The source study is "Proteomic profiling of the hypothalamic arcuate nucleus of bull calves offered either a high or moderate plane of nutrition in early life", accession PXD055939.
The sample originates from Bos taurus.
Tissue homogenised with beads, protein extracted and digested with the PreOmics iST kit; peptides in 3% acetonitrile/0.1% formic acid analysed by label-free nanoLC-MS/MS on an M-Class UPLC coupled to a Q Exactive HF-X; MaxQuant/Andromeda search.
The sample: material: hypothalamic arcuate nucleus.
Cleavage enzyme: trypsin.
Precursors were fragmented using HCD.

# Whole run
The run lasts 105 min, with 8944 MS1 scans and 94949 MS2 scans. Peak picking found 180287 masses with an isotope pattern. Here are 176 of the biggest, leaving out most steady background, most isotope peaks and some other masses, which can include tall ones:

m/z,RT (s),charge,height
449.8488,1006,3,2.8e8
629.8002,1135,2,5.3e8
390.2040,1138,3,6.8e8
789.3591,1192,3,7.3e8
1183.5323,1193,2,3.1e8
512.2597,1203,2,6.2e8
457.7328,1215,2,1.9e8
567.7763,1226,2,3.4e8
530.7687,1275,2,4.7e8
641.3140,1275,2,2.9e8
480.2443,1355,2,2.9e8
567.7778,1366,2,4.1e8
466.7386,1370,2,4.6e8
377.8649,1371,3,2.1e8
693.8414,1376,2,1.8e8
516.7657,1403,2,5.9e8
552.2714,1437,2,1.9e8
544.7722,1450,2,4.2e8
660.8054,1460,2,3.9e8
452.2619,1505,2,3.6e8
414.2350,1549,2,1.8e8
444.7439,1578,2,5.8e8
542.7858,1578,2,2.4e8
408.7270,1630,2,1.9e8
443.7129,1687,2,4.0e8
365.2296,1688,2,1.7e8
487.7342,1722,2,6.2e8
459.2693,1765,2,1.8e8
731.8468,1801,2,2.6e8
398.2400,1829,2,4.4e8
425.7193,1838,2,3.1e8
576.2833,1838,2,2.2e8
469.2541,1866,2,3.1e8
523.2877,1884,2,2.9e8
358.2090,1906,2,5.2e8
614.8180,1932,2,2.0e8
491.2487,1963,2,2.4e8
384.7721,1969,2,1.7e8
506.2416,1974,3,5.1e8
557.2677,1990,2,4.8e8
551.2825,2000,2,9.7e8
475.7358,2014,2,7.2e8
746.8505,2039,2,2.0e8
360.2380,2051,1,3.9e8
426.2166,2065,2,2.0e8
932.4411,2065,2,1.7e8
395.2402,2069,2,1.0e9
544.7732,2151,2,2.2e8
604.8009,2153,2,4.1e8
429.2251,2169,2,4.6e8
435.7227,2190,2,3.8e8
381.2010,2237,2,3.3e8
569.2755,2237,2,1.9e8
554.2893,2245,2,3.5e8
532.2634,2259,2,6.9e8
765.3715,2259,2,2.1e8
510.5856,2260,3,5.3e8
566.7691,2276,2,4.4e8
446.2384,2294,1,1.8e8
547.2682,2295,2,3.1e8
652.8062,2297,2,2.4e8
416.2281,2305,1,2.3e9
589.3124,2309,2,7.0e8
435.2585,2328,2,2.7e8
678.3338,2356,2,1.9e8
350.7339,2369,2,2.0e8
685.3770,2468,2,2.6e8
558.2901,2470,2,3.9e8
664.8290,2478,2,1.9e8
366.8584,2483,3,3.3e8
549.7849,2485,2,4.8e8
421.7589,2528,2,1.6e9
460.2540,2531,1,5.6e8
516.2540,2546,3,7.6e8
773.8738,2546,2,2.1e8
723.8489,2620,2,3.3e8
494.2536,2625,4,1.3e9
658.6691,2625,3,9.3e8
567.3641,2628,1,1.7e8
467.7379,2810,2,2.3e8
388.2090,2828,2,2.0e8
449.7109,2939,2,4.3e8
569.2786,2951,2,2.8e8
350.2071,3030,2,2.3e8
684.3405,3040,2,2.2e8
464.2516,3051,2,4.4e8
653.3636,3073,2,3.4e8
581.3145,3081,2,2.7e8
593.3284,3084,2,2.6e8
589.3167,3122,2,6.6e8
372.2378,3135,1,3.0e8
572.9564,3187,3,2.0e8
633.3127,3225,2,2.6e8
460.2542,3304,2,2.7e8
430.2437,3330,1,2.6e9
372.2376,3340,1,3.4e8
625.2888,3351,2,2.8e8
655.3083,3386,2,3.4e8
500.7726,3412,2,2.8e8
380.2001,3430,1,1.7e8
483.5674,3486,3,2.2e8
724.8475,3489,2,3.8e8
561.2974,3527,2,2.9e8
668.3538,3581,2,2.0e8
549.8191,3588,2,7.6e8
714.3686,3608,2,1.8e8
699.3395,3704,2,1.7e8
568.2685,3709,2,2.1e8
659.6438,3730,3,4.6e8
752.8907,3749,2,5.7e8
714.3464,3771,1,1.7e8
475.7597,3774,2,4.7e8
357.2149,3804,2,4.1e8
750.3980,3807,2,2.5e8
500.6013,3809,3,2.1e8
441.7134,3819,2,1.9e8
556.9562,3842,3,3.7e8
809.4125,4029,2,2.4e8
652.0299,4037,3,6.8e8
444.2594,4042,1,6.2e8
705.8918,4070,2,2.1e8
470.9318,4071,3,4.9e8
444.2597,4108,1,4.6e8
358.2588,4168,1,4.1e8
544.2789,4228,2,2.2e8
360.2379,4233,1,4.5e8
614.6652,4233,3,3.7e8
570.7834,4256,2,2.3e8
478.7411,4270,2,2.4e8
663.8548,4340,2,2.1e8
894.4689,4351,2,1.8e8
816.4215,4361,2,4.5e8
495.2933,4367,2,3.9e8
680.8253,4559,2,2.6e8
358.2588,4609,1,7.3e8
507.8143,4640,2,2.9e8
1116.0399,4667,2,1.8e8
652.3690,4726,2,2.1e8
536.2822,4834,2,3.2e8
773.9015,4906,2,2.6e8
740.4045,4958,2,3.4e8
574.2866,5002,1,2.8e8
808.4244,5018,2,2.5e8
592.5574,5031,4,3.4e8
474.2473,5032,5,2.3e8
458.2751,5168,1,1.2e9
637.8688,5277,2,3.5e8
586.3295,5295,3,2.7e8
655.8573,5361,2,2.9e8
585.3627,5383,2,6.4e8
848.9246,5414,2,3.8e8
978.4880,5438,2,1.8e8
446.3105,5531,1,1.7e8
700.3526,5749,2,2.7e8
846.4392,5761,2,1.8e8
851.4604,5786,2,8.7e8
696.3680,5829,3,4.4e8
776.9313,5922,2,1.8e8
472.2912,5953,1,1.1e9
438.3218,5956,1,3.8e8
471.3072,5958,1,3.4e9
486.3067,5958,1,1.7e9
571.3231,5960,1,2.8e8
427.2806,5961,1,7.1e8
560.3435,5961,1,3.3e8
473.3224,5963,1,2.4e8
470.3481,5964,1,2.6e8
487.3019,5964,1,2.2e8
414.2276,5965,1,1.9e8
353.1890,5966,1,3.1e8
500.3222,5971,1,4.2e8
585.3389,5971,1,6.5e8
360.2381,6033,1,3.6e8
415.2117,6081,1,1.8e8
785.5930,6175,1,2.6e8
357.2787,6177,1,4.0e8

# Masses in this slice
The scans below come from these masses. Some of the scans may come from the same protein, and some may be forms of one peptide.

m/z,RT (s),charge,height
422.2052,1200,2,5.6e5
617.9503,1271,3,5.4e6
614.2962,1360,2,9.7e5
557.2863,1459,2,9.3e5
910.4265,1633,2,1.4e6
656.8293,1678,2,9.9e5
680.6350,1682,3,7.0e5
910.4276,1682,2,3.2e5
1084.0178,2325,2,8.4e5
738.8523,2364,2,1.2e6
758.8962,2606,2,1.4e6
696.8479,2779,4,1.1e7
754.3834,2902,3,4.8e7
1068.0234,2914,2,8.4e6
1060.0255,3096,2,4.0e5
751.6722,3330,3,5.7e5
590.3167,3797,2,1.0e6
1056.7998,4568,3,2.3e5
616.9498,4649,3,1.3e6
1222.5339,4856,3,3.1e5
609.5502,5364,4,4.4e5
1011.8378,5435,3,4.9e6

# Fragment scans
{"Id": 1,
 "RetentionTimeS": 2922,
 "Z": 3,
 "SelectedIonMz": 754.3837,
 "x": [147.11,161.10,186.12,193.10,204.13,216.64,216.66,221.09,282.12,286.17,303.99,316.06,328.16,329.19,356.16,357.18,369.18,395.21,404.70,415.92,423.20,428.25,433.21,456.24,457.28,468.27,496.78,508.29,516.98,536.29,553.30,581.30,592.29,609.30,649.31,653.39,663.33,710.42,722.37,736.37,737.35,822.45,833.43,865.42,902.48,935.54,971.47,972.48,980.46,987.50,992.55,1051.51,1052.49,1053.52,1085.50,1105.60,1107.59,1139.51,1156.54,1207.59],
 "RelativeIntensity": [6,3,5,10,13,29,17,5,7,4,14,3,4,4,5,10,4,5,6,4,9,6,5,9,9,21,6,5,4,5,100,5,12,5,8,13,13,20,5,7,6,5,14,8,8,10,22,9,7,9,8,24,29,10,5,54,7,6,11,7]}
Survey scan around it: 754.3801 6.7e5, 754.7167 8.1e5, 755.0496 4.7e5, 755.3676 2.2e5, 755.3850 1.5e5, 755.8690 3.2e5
Shortlist:
- GYP[Oxidation]GNAGPVGAAGAP[Oxidation]GPQGPVGPVGK | 35%
From: Collagen alpha-2(I) chain (COL1A2, P02465), if the peptide is right
Assignments:
* 147.11 = y1
* 204.13 = y2
* 457.28 = y5
* 653.39 = y7
* 710.42 = y8
* 935.54 = y10
* 468.27 = y10++
* 992.55 = y11
* 496.78 = y11++
* 1105.60 = y12
* 553.30 = y12++
* 221.09 = b2
* 1085.50 = b13
* 1156.54 = b14
* 186.12 = y2-H2O
* 286.17 = y3-NH3
* 1139.51 = b14-NH3
* 193.10 = a2
* 356.16 = int. P[Oxidation]GNA
* 536.29 = int. PQGPVG

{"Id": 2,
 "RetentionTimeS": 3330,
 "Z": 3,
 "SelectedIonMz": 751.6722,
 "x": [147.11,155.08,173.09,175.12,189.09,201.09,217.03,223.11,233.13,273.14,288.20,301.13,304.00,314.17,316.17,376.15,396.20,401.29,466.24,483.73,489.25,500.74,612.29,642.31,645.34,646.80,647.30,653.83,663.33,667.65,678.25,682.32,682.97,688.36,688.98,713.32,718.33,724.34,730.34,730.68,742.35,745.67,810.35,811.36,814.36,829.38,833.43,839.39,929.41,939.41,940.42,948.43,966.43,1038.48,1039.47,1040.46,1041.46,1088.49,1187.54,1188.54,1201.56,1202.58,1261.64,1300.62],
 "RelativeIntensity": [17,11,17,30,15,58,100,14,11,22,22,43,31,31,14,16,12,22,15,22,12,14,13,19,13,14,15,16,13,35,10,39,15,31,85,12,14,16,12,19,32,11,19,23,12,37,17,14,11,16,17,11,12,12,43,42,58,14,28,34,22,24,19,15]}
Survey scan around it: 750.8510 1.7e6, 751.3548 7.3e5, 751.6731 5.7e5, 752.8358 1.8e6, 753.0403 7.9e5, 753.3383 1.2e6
Shortlist:
- TSPYDHM[Oxidation]LPSAAHFSEYAGR | 90%
From: Sulfurtransferase (MPST, A0A3Q1M9D2)
Assignments:
* 175.12 = y1
* 466.24 = y4
* 682.32 = y6
* 829.38 = y7
* 966.43 = y8
* 483.73 = y8++
* 646.80 = y12++
* 688.98 = y18+++
* 189.09 = b2
* 948.43 = y8-H2O
* 1040.46 = b9-H2O
* 730.34 = prec-CH4SO+++
* 745.67 = prec-H2O+++
* 647.30 = y12++ isotope
* 730.68 = prec-CH4SO+++ isotope

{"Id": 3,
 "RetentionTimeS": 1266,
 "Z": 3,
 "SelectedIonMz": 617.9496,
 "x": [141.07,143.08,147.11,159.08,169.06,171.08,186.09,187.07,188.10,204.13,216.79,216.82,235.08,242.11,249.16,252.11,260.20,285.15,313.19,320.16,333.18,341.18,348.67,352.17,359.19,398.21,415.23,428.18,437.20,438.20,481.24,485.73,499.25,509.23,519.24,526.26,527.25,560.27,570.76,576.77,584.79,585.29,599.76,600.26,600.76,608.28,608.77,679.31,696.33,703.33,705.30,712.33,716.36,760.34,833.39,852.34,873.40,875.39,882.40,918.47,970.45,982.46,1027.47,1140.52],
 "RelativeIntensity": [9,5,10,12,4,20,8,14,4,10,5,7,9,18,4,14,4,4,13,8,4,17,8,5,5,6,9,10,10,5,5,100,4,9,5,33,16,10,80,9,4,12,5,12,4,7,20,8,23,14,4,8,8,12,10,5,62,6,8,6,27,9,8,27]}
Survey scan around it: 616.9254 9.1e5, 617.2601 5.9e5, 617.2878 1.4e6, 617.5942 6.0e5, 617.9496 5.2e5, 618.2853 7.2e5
Shortlist:
- GEP[Oxidation]GAVGQP[Oxidation]GPP[Oxidation]GPSGEEGK | 70%
From: Collagen alpha-2(I) chain (COL1A2, P02465), if the peptide is right
Assignments:
* 147.11 = y1
* 204.13 = y2
* 333.18 = y3
* 519.24 = y5
* 703.33 = y7
* 352.17 = y7++
* 760.34 = y8
* 873.40 = y9
* 437.20 = y9++
* 970.45 = y10
* 485.73 = y10++
* 1027.47 = y11
* 1140.52 = y12
* 570.76 = y12++
* 833.39 = y18++
* 187.07 = b2
* 428.18 = b5
* 712.33 = b8
* 882.40 = b10
* 169.06 = b2-H2O
* 509.23 = b6-H2O
* 159.08 = a2
* 143.08 = int. P[Oxidation]G-CO
* 171.08 = int. P[Oxidation]G
* 186.09 = int. GQ
* 242.11 = int. QP[Oxidation]
* 285.15 = int. VGQ
* 341.18 = int. P[Oxidation]GAV
* 398.21 = int. VGQP[Oxidation]
* 438.20 = int. P[Oxidation]GPP[Oxidation]G
* 526.26 = int. P[Oxidation]GAVGQ

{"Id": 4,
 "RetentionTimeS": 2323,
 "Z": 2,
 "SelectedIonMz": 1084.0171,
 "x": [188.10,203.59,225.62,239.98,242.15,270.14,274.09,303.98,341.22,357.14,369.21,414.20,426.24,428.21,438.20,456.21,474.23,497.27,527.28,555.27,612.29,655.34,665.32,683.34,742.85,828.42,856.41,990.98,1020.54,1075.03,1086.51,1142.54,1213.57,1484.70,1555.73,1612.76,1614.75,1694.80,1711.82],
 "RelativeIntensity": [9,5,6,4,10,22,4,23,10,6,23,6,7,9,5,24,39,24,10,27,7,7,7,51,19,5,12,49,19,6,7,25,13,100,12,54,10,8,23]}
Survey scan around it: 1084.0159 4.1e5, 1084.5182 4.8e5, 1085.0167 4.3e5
Shortlist:
- GEP[Oxidation]GVVGAP[Oxidation]GTAGP[Oxidation]SGPSGLP[Oxidation]GER | 35%
From: Collagen alpha-2(I) chain (COL1A2, P02465), if the peptide is right
Assignments:
* 474.23 = y4
* 828.42 = y8
* 1142.54 = y12
* 1213.57 = y13
* 1484.70 = y16
* 742.85 = y16++
* 1555.73 = y17
* 1612.76 = y18
* 1711.82 = y19
* 856.41 = y19++
* 990.98 = y22++
* 357.14 = b4
* 456.21 = b5
* 555.27 = b6
* 612.29 = b7
* 683.34 = b8
* 1694.80 = y19-NH3
* 438.20 = b5-H2O
* 665.32 = b8-H2O
* 428.21 = a5
* 527.28 = a6
* 1075.03 = prec-H2O++
* 270.14 = int. P[Oxidation]GV
* 369.21 = int. P[Oxidation]GVV
* 426.24 = int. P[Oxidation]GVVG
* 497.27 = int. P[Oxidation]GVVGA

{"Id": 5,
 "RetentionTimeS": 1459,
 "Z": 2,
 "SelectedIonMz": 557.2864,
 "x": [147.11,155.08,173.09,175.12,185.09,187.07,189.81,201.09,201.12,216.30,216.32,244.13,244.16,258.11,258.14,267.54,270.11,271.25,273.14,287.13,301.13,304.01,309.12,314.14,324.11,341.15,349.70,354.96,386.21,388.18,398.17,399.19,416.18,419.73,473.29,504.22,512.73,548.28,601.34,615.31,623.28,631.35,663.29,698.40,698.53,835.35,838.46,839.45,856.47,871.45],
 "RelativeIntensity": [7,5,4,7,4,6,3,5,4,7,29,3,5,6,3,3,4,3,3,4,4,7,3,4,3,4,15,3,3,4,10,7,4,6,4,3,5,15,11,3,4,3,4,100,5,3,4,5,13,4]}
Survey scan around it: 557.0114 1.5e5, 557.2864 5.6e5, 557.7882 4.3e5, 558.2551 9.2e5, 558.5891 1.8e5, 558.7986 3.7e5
Shortlist:
- GAEGTPGAGLQR | 90%
From: Protein phosphatase 1 regulatory subunit (PPP1R12C, A0A3Q1LWP2)
Assignments:
* 175.12 = y1
* 473.29 = y4
* 601.34 = y6
* 698.40 = y7
* 349.70 = y7++
* 856.47 = y9
* 258.11 = b3
* 416.18 = b5
* 838.46 = y9-H2O
* 839.45 = y9-NH3
* 419.73 = y9-H2O++
* 398.17 = b5-H2O
* 623.28 = b8-H2O
* 388.18 = a5
* 548.28 = prec-H2O++
* 155.08 = int. PG
* 173.09 = int. AE-CO
* 187.07 = int. EG
* 201.09 = int. AE

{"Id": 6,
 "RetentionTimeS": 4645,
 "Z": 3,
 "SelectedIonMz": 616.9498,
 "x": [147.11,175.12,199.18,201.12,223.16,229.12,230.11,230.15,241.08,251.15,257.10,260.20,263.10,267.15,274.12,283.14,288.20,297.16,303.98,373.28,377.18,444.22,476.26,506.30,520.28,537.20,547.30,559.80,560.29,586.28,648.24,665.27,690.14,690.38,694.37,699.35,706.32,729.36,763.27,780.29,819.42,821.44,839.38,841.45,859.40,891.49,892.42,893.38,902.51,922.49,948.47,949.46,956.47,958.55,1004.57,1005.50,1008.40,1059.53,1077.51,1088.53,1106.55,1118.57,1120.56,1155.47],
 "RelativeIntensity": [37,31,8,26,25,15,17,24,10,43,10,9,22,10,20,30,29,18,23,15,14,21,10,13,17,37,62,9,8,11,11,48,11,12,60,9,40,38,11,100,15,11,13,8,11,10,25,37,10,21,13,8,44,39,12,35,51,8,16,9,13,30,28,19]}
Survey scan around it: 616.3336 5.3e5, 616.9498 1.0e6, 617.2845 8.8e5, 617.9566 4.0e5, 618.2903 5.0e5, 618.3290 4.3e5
Shortlist:
- HIPGAAFFDIDQC[Carbamidomethyl]SDR | 99%
From: Sulfurtransferase (MPST, A0A3Q1M9D2)
Assignments:
* 175.12 = y1
* 377.18 = y3
* 537.20 = y4
* 665.27 = y5
* 780.29 = y6
* 893.38 = y7
* 1008.40 = y8
* 1155.47 = y9
* 251.15 = b2
* 476.26 = b5
* 547.30 = b6
* 694.37 = b7
* 841.45 = b8
* 956.47 = b9
* 648.24 = y5-NH3
* 763.27 = y6-NH3
* 223.16 = a2
* 201.12 = int. DI-CO
* 229.12 = int. DI
* 263.10 = int. FD
* 297.16 = int. PGAA
* 444.22 = int. PGAAF

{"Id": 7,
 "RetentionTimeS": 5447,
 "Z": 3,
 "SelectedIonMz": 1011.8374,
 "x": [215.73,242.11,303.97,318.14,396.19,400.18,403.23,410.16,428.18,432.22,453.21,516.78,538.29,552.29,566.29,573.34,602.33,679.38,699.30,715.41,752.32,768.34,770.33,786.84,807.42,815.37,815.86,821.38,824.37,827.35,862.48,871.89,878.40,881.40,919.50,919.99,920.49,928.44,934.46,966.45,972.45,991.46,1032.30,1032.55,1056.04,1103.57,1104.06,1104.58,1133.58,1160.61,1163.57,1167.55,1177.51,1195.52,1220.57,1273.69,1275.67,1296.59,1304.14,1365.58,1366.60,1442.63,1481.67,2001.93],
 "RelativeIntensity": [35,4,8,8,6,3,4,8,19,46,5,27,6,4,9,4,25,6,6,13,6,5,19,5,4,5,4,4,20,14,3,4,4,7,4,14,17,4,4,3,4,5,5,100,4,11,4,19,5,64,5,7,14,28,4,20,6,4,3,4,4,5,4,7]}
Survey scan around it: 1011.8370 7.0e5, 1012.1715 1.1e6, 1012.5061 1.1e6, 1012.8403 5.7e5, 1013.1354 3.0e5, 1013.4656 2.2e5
Shortlist:
- GPSGEP[Oxidation]GTAGPP[Oxidation]GTP[Oxidation]GPQGLLGAP[Oxidation]GFLGLP[Oxidation]GSR | 70%
From: Collagen alpha-2(I) chain (COL1A2, P02465), if the peptide is right
Assignments:
* 432.22 = y4
* 602.33 = y6
* 715.41 = y7
* 862.48 = y8
* 919.50 = y9
* 1032.55 = y10
* 516.78 = y10++
* 1103.57 = y11
* 552.29 = y11++
* 1160.61 = y12
* 1273.69 = y13
* 919.99 = y19++
* 242.11 = b3
* 428.18 = b5
* 699.30 = b8
* 770.33 = b9
* 827.35 = b10
* 1195.52 = b14
* 1365.58 = b16
* 2001.93 = b23
* 410.16 = b5-H2O
* 752.32 = b9-H2O
* 1177.51 = b14-H2O
* 318.14 = int. P[Oxidation]GF
* 396.19 = int. P[Oxidation]GPQ
* 453.21 = int. P[Oxidation]GPQG
* 566.29 = int. P[Oxidation]GPQGL
* 920.49 = y19++ isotope
* 1366.60 = b16 isotope

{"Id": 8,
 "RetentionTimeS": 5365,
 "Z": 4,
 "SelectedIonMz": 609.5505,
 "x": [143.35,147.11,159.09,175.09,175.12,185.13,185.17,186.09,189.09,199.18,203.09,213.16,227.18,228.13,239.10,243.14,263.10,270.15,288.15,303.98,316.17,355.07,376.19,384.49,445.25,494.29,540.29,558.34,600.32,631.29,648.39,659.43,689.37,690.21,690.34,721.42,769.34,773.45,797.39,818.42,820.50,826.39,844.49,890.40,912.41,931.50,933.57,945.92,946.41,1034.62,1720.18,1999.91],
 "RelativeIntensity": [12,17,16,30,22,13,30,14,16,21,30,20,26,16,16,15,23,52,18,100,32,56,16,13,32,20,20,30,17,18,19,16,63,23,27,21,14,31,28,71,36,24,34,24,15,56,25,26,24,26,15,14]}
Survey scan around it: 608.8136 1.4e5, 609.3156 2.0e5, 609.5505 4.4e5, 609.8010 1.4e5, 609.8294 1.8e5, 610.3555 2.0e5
Shortlist:
- MALLVQELSSHQWDAADDIHR | 90%
From: Steroid receptor RNA activator 1 (SRA1, Q2HJF6)
Assignments:
* 175.12 = y1
* 540.29 = y4
* 797.39 = y7
* 912.41 = y8
* 769.34 = y13++
* 890.40 = y15++
* 203.09 = b2
* 316.17 = b3
* 945.92 = y16-NH3++
* 175.09 = a2
* 159.09 = imm. W

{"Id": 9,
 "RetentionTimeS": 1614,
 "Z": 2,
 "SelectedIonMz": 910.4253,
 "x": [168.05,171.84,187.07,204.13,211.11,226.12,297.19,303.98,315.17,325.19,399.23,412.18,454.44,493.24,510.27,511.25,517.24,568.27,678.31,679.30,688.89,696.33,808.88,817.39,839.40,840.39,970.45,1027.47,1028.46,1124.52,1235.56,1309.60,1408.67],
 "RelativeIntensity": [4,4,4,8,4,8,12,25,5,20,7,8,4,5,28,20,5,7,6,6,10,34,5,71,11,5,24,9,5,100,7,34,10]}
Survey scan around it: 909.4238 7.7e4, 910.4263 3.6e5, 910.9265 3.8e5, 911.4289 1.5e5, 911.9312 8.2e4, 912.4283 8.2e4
Shortlist:
- GEPGAVGQPGPP[Oxidation]GPSGEEGK | 35%
From: Collagen alpha-2(I) chain (COL1A2, P02465), if the peptide is right
Assignments:
* 204.13 = y2
* 970.45 = y10
* 1027.47 = y11
* 1124.52 = y12
* 1309.60 = y14
* 1408.67 = y15
* 817.39 = y18++
* 187.07 = b2
* 412.18 = b5
* 511.25 = b6
* 568.27 = b7
* 696.33 = b8
* 315.17 = y3-H2O
* 1235.56 = y13-NH3
* 808.88 = y18-NH3++
* 493.24 = b6-H2O
* 678.31 = b8-H2O
* 679.30 = b8-NH3
* 226.12 = int. QP
* 325.19 = int. PGAV
* 510.27 = int. PGAVGQ

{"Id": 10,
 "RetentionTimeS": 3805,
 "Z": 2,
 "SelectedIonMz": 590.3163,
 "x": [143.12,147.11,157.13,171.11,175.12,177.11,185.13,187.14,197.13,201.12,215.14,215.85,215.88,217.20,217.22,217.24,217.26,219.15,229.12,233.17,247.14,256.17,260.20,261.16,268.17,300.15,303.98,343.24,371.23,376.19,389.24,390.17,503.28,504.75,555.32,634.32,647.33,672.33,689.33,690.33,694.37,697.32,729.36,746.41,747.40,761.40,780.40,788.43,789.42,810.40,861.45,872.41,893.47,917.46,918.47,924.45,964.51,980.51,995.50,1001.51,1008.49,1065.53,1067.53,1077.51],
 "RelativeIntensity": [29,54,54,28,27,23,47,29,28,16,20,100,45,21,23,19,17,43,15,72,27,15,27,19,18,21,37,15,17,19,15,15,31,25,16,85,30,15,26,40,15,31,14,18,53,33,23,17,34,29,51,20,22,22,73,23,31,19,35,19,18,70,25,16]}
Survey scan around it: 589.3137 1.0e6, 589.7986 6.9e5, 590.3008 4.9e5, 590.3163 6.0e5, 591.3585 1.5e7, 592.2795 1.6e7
Shortlist:
- ALAYGDISELK | 99%
From: Polypeptide N-acetylgalactosaminyltransferase (GALNT7, A0AAA9T153)
Assignments:
* 147.11 = y1
* 260.20 = y2
* 389.24 = y3
* 761.40 = y7
* 995.50 = y9
* 185.13 = b2
* 256.17 = b3
* 371.23 = y3-H2O
* 157.13 = a2

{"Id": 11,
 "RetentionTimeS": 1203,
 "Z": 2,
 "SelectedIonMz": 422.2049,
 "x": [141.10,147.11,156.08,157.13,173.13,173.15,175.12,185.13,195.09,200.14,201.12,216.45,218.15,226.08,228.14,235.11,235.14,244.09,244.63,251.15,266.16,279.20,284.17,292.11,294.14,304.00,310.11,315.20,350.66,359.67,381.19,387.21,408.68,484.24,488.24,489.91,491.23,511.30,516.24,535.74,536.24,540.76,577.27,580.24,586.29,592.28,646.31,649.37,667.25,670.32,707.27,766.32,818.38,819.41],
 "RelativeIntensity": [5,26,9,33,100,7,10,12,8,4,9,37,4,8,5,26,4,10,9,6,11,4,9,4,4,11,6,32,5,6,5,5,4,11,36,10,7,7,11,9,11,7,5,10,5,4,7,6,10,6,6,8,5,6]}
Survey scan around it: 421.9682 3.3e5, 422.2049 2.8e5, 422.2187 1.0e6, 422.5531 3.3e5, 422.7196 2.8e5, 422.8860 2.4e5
Shortlist: not identified

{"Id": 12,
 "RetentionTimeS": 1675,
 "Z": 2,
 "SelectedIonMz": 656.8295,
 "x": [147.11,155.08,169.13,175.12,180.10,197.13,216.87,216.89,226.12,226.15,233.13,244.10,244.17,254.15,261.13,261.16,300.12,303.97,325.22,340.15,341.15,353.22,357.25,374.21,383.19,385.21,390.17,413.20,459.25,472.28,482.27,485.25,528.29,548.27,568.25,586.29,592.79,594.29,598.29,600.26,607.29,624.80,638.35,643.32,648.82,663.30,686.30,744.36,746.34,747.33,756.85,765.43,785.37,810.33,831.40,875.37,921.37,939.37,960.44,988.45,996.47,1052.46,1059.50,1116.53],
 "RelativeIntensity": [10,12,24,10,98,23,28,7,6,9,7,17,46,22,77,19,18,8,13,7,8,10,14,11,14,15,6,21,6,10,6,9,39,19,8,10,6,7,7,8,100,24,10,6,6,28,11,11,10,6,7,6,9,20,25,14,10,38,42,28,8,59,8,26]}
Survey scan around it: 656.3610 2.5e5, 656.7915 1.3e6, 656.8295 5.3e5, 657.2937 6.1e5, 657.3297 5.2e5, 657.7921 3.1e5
Shortlist:
- VPGVESTDGPAQR | 99%
From: Protein phosphatase 1 regulatory subunit (PPP1R12C, A0A3Q1LWP2)
Assignments:
* 175.12 = y1
* 374.21 = y3
* 528.29 = y5
* 643.32 = y6
* 744.36 = y7
* 831.40 = y8
* 960.44 = y9
* 1059.50 = y10
* 1116.53 = y11
* 607.29 = y12++
* 197.13 = b2
* 254.15 = b3
* 353.22 = b4
* 785.37 = b8
* 598.29 = y12-H2O++
* 169.13 = a2
* 226.15 = a3
* 325.22 = a4
* 226.12 = int. GPA
* 383.19 = int. PGVE
Likely interfering peptide: LM[Oxidation]IEM[Oxidation]DGTENK, charge 2, m/z 656.79; its peaks: y1 147.11, b2 261.13, y2 261.16, y5 548.27, y6 663.30, y7 810.33, y8 939.37, y9 1052.46

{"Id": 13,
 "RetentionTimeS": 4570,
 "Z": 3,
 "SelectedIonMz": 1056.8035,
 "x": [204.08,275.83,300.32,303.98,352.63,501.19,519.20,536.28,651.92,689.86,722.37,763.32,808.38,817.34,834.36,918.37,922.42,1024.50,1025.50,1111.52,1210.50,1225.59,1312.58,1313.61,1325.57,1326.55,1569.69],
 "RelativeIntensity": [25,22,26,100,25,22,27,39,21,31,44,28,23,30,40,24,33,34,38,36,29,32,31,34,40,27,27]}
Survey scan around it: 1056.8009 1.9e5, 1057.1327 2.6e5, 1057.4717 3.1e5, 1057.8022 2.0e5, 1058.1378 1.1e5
Shortlist:
- QSSTDPFATSSTDPFSEASNSSNTSVEM[Oxidation]LK | 90%
From: Epidermal growth factor receptor pathway substrate 15 (EPS15, A0A3Q1NM87)
Assignments:
* 536.28 = y4
* 722.37 = y6
* 1024.50 = y9
* 1111.52 = y10
* 1225.59 = y11
* 1312.58 = y12
* 922.42 = y17++
* 519.20 = b5
* 763.32 = b7
* 834.36 = b8
* 1210.50 = b12
* 1325.57 = b13
* 1569.69 = b15
* 501.19 = b5-H2O
* 817.34 = b8-NH3
* 918.37 = b9-NH3
* 1025.50 = y9 isotope

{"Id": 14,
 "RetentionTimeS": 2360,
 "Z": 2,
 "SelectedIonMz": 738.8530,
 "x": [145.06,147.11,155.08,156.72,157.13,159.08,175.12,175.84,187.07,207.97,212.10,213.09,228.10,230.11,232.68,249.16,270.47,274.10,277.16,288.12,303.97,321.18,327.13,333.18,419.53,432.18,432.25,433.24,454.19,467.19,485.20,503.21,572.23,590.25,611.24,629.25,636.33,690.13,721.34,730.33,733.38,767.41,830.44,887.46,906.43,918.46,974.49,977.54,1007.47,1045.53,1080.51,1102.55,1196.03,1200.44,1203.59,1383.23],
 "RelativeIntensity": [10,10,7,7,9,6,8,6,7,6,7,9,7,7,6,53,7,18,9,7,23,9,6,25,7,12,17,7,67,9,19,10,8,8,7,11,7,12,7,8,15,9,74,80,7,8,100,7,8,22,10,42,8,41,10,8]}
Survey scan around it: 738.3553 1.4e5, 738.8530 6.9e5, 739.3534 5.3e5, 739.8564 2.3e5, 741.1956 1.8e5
Shortlist:
- SGETGASGPPGFVGEK | 99%
From: Collagen alpha-2(I) chain (COL1A2, P02465)
Assignments:
* 147.11 = y1
* 333.18 = y3
* 432.25 = y4
* 636.33 = y6
* 733.38 = y7
* 830.44 = y8
* 887.46 = y9
* 974.49 = y10
* 1045.53 = y11
* 1102.55 = y12
* 1203.59 = y13
* 145.06 = b2
* 274.10 = b3
* 432.18 = b5
* 503.21 = b6
* 590.25 = b7
* 485.20 = b6-H2O
* 572.23 = b7-H2O
* 629.25 = b8-H2O
* 730.33 = prec-NH3++
* 155.08 = int. GP
* 159.08 = int. TG
* 187.07 = int. GE
* 212.10 = int. TGA-H2O
* 230.11 = int. TGA
* 288.12 = int. GET

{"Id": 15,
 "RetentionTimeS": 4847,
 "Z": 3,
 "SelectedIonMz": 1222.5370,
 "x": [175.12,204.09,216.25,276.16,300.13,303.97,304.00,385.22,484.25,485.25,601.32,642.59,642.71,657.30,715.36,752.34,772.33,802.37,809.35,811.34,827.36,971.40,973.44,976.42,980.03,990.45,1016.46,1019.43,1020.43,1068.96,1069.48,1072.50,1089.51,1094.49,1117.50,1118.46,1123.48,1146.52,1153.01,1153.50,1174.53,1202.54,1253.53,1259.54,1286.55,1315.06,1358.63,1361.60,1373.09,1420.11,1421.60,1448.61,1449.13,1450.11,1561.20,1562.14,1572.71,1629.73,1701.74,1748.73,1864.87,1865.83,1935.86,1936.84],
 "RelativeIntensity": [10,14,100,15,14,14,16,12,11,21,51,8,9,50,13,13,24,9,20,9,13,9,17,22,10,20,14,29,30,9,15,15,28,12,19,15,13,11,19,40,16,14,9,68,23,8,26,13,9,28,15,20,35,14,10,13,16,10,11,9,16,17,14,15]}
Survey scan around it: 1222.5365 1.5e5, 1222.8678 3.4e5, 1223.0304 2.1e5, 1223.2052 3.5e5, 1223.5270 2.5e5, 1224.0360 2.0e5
Shortlist:
- GSQGSQGPAGP[Oxidation]PGPP[Oxidation]GP[Oxidation]PGP[Oxidation]PGPSGGGYEFGFDGDFYR | 10%
- GSQGSQGPAGPP[Oxidation]GP[Oxidation]PGP[Oxidation]PGP[Oxidation]PGPSGGGYEFGFDGDFYR | 10%
- GSQGSQGPAGP[Oxidation]PGP[Oxidation]PGPP[Oxidation]GP[Oxidation]PGPSGGGYEFGFDGDFYR | 10%
- GSQGSQGPAGP[Oxidation]PGP[Oxidation]PGP[Oxidation]PGPP[Oxidation]GPSGGGYEFGFDGDFYR | 10%
Too few site-determining ions to place the modification firmly.
From: Collagen alpha-2(I) chain (COL1A2, P02465), if the peptide is right
Assignments under the best match:
* 175.12 = y1
* 485.25 = y3
* 657.30 = y5
* 772.33 = y6
* 976.42 = y8
* 1123.48 = y9
* 1019.43 = y19++
* 1153.01 = y22++
* 1286.55 = y25++
* 1315.06 = y26++
* 1420.11 = y28++
* 1448.61 = y29++
* 1561.20 = y32++
* 827.36 = b10
* 1094.49 = b13
* 1361.60 = b16
* 752.34 = b9-H2O
* 809.35 = b10-H2O
* 1020.43 = b12-NH3
* 1174.53 = b14-NH3
* 1153.50 = y22++ isotope

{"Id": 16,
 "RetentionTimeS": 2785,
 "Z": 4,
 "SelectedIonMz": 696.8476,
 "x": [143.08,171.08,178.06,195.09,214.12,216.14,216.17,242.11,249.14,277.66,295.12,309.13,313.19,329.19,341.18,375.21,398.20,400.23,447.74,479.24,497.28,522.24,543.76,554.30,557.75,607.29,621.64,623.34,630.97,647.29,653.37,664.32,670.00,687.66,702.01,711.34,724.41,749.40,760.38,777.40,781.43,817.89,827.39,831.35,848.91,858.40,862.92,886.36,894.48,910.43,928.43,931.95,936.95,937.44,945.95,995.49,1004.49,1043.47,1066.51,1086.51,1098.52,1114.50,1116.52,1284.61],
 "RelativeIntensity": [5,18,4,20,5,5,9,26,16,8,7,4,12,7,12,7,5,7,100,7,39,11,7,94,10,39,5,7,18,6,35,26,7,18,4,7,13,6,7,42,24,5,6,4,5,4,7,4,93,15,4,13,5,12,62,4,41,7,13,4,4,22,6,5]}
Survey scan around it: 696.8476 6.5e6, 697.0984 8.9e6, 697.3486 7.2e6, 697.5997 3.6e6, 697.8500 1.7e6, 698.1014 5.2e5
Shortlist:
- GHNGLQGLP[Oxidation]GLAGHHGDQGAP[Oxidation]GAVGPAGPR | 70%
From: Collagen alpha-2(I) chain (COL1A2, P02465), if the peptide is right
Assignments:
* 329.19 = y3
* 400.23 = y4
* 497.28 = y5
* 249.14 = y5++
* 554.30 = y6
* 277.66 = y6++
* 653.37 = y7
* 724.41 = y8
* 781.43 = y9
* 894.48 = y10
* 447.74 = y10++
* 827.39 = y18++
* 862.92 = y19++
* 1004.49 = y22++
* 670.00 = y22+++
* 195.09 = b2
* 309.13 = b3
* 479.24 = b5
* 607.29 = b6
* 664.32 = b7
* 777.40 = b8
* 760.38 = b16++
* 817.89 = b17++
* 910.43 = b19++
* 945.95 = b20++
* 630.97 = b20+++
* 687.66 = b22+++
* 1066.51 = b23++
* 711.34 = b23+++
* 995.49 = y22-H2O++
* 647.29 = b7-NH3
* 936.95 = b20-H2O++
* 937.44 = b20-NH3++
* 749.40 = a8
* 143.08 = int. P[Oxidation]G-CO
* 171.08 = int. P[Oxidation]G
* 242.11 = int. GAP[Oxidation]
* 341.18 = int. GLP[Oxidation]G
* 398.20 = int. P[Oxidation]GAVG

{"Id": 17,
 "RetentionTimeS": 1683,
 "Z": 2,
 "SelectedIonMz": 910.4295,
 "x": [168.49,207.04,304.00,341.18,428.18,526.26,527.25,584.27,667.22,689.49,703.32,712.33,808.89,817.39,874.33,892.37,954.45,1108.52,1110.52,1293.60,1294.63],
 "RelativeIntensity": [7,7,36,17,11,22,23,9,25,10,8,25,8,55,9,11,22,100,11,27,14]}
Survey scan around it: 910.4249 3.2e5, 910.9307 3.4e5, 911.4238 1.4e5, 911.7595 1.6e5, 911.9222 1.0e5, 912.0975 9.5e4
Shortlist:
- GEP[Oxidation]GAVGQPGPPGPSGEEGK | 40%
From: Collagen alpha-2(I) chain (COL1A2, P02465), if the peptide is right
Assignments:
* 703.32 = y7
* 954.45 = y10
* 1108.52 = y12
* 1293.60 = y14
* 817.39 = y18++
* 428.18 = b5
* 527.25 = b6
* 584.27 = b7
* 712.33 = b8
* 808.89 = y18-NH3++
* 341.18 = int. P[Oxidation]GAV
* 526.26 = int. P[Oxidation]GAVGQ

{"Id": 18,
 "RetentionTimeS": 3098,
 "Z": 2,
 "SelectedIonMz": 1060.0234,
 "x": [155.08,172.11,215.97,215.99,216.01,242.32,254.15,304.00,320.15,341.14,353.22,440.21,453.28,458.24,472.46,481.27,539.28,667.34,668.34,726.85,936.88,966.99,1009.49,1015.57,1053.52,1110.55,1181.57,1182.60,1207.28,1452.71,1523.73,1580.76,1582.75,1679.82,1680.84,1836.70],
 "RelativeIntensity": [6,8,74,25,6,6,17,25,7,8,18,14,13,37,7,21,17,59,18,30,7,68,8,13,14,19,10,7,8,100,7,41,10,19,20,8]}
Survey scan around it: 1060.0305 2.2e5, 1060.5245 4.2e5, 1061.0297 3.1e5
Shortlist:
- GEPGVVGAP[Oxidation]GTAGPSGPSGLPGER | 40%
From: Collagen alpha-2(I) chain (COL1A2, P02465), if the peptide is right
Assignments:
* 458.24 = y4
* 1053.52 = y11
* 1110.55 = y12
* 1181.57 = y13
* 1452.71 = y16
* 726.85 = y16++
* 1523.73 = y17
* 1580.76 = y18
* 1679.82 = y19
* 966.99 = y22++
* 341.14 = b4
* 440.21 = b5
* 539.28 = b6
* 667.34 = b8
* 1009.49 = b12
* 155.08 = int. PG
* 254.15 = int. PGV
* 353.22 = int. PGVV
* 481.27 = int. PGVVGA

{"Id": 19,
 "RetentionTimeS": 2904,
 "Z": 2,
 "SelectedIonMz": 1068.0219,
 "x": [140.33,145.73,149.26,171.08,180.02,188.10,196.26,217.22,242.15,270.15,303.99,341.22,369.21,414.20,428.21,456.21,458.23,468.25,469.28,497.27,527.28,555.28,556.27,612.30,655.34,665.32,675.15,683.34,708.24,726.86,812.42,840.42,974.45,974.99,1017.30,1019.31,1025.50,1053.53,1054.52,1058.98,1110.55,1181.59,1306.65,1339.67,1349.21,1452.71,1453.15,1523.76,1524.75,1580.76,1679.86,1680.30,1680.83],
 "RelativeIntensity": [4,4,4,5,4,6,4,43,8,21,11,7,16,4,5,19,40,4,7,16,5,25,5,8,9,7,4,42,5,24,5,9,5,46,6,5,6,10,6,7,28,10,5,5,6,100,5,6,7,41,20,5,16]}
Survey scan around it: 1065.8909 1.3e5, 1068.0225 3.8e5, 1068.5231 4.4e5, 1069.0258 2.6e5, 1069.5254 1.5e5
Shortlist:
- GEP[Oxidation]GVVGAP[Oxidation]GTAGPSGPSGLPGER | 40%
From: Collagen alpha-2(I) chain (COL1A2, P02465), if the peptide is right
Assignments:
* 458.23 = y4
* 812.42 = y8
* 1053.53 = y11
* 1110.55 = y12
* 1181.59 = y13
* 1339.67 = y15
* 1452.71 = y16
* 726.86 = y16++
* 1523.76 = y17
* 1580.76 = y18
* 1679.86 = y19
* 840.42 = y19++
* 974.99 = y22++
* 456.21 = b5
* 555.28 = b6
* 612.30 = b7
* 683.34 = b8
* 1025.50 = b12
* 665.32 = b8-H2O
* 428.21 = a5
* 527.28 = a6
* 655.34 = a8
* 171.08 = int. P[Oxidation]G
* 270.15 = int. P[Oxidation]GV
* 369.21 = int. P[Oxidation]GVV
* 497.27 = int. P[Oxidation]GVVGA

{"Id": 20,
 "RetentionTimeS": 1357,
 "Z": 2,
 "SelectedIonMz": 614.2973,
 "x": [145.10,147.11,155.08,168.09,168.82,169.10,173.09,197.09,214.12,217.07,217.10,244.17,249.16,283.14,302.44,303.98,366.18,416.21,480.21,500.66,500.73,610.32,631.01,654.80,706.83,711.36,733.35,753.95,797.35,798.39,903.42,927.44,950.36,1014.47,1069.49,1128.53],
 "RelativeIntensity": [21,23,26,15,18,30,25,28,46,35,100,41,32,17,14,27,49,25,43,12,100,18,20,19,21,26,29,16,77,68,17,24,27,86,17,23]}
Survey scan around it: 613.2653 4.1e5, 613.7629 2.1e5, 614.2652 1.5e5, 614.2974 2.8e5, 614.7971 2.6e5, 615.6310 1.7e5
Shortlist:
- VNSESTSFQTK | 99%
From: Epidermal growth factor receptor pathway substrate 15 (EPS15, A0A3Q1NM87)
Assignments:
* 147.11 = y1
* 610.32 = y5
* 711.36 = y6
* 798.39 = y7
* 927.44 = y8
* 1014.47 = y9
* 1128.53 = y10
* 214.12 = b2
* 197.09 = b2-NH3
* 283.14 = b3-H2O

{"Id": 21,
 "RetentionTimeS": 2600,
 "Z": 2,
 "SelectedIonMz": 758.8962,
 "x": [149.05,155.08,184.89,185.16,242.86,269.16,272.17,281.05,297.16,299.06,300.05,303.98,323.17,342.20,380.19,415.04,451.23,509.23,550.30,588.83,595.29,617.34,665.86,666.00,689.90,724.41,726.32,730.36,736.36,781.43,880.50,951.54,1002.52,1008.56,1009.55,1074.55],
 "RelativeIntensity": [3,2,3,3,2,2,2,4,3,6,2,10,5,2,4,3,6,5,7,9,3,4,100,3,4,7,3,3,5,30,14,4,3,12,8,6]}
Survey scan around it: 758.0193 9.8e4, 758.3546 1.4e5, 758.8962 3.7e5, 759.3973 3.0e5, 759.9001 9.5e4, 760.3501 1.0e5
Shortlist:
- GEPGPAGAVGPAGAVGPR | 99%
From: Collagen alpha-2(I) chain (COL1A2, P02465)
Assignments:
* 272.17 = y2
* 724.41 = y8
* 781.43 = y9
* 880.50 = y10
* 951.54 = y11
* 1008.56 = y12
* 588.83 = y14++
* 617.34 = y15++
* 665.86 = y16++
* 509.23 = b6
* 736.36 = b9
* 155.08 = int. PG
* 323.17 = int. PGPA
* 380.19 = int. PGPAG
* 451.23 = int. PGPAGA

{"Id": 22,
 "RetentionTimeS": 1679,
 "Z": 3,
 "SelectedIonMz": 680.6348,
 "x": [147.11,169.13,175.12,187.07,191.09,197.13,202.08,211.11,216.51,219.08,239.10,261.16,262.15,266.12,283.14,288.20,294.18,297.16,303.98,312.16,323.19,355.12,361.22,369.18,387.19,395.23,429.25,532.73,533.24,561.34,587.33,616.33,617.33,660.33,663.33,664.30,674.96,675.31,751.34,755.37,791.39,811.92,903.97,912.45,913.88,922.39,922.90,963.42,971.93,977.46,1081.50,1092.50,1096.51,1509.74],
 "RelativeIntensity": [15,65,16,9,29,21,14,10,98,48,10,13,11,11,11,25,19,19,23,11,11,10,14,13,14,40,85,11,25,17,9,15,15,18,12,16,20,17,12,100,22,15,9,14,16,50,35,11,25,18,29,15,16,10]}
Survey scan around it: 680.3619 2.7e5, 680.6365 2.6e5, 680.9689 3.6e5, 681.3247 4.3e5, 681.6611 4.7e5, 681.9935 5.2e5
Shortlist:
- PVDENHQQDGEDDSLVSR | 99%
From: Nuclear pore complex protein Nup98-Nup96 (NUP98, E1BCV4)
Assignments:
* 175.12 = y1
* 262.15 = y2
* 361.22 = y3
* 561.34 = y5
* 791.39 = y7
* 977.46 = y9
* 1092.50 = y10
* 922.39 = y16++
* 971.93 = y17++
* 197.13 = b2
* 312.16 = b3
* 387.19 = y7-H2O++
* 913.88 = y16-NH3++
* 963.42 = y17-NH3++
* 169.13 = a2
* 674.96 = prec-NH3+++

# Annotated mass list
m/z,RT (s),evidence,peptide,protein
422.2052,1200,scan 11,unlabelled,-
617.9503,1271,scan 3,GEP[Oxidation]GAVGQP[Oxidation]GPP[Oxidation]GPSGEEGK (uncertain),"COL1A2, if the peptide is right"
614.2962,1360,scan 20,VNSESTSFQTK,EPS15
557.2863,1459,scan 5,GAEGTPGAGLQR,PPP1R12C
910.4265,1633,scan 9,GEPGAVGQPGPP[Oxidation]GPSGEEGK (only a guess),"COL1A2, if the peptide is right"
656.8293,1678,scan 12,VPGVESTDGPAQR,PPP1R12C
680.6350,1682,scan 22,PVDENHQQDGEDDSLVSR,NUP98
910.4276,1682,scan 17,GEP[Oxidation]GAVGQPGPPGPSGEEGK (only a guess),"COL1A2, if the peptide is right"
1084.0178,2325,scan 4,GEP[Oxidation]GVVGAP[Oxidation]GTAGP[Oxidation]SGPSGLP[Oxidation]GER (only a guess),"COL1A2, if the peptide is right"
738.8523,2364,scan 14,SGETGASGPPGFVGEK,COL1A2
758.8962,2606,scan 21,GEPGPAGAVGPAGAVGPR,COL1A2
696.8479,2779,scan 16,GHNGLQGLP[Oxidation]GLAGHHGDQGAP[Oxidation]GAVGPAGPR (uncertain),"COL1A2, if the peptide is right"
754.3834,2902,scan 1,GYP[Oxidation]GNAGPVGAAGAP[Oxidation]GPQGPVGPVGK (only a guess),"COL1A2, if the peptide is right"
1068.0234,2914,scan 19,GEP[Oxidation]GVVGAP[Oxidation]GTAGPSGPSGLPGER (only a guess),"COL1A2, if the peptide is right"
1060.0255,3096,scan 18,GEPGVVGAP[Oxidation]GTAGPSGPSGLPGER (only a guess),"COL1A2, if the peptide is right"
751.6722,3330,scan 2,TSPYDHM[Oxidation]LPSAAHFSEYAGR,MPST
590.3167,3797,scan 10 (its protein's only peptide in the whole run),ALAYGDISELK,GALNT7 (rests on one peptide)
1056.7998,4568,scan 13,QSSTDPFATSSTDPFSEASNSSNTSVEM[Oxidation]LK,EPS15
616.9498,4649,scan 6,HIPGAAFFDIDQC[Carbamidomethyl]SDR,MPST
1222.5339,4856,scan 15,GSQGSQGPAGP[Oxidation]PGPP[Oxidation]GP[Oxidation]PGP[Oxidation]PGPSGGGYEFGFDGDFYR (only a guess),"COL1A2, if the peptide is right"
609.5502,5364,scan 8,MALLVQELSSHQWDAADDIHR,SRA1
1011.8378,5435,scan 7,GPSGEP[Oxidation]GTAGPP[Oxidation]GTP[Oxidation]GPQGLLGAP[Oxidation]GFLGLP[Oxidation]GSR (uncertain),"COL1A2, if the peptide is right"

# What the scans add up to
- Scans 2 and 6: 2 peptides of Sulfurtransferase (MPST, A0A3Q1M9D2). These scans cover residues 335-370 of its 579 residues.
- Scans 5 and 12: 2 peptides of Protein phosphatase 1 regulatory subunit (PPP1R12C, A0A3Q1LWP2). These scans cover residues 438-449 and 597-609 of its 782 residues.
- Scans 13 and 20: 2 peptides of Epidermal growth factor receptor pathway substrate 15 (EPS15, A0A3Q1NM87). These scans cover residues 683-712 and 757-767 of its 931 residues.
- Scans 14 and 21: 2 peptides of Collagen alpha-2(I) chain (COL1A2, P02465). These scans cover residues 829-844 and 977-994 of its 1364 residues. Scans 1, 3, 4, 7, 9, 15, 16, 17, 18 and 19 may belong here too.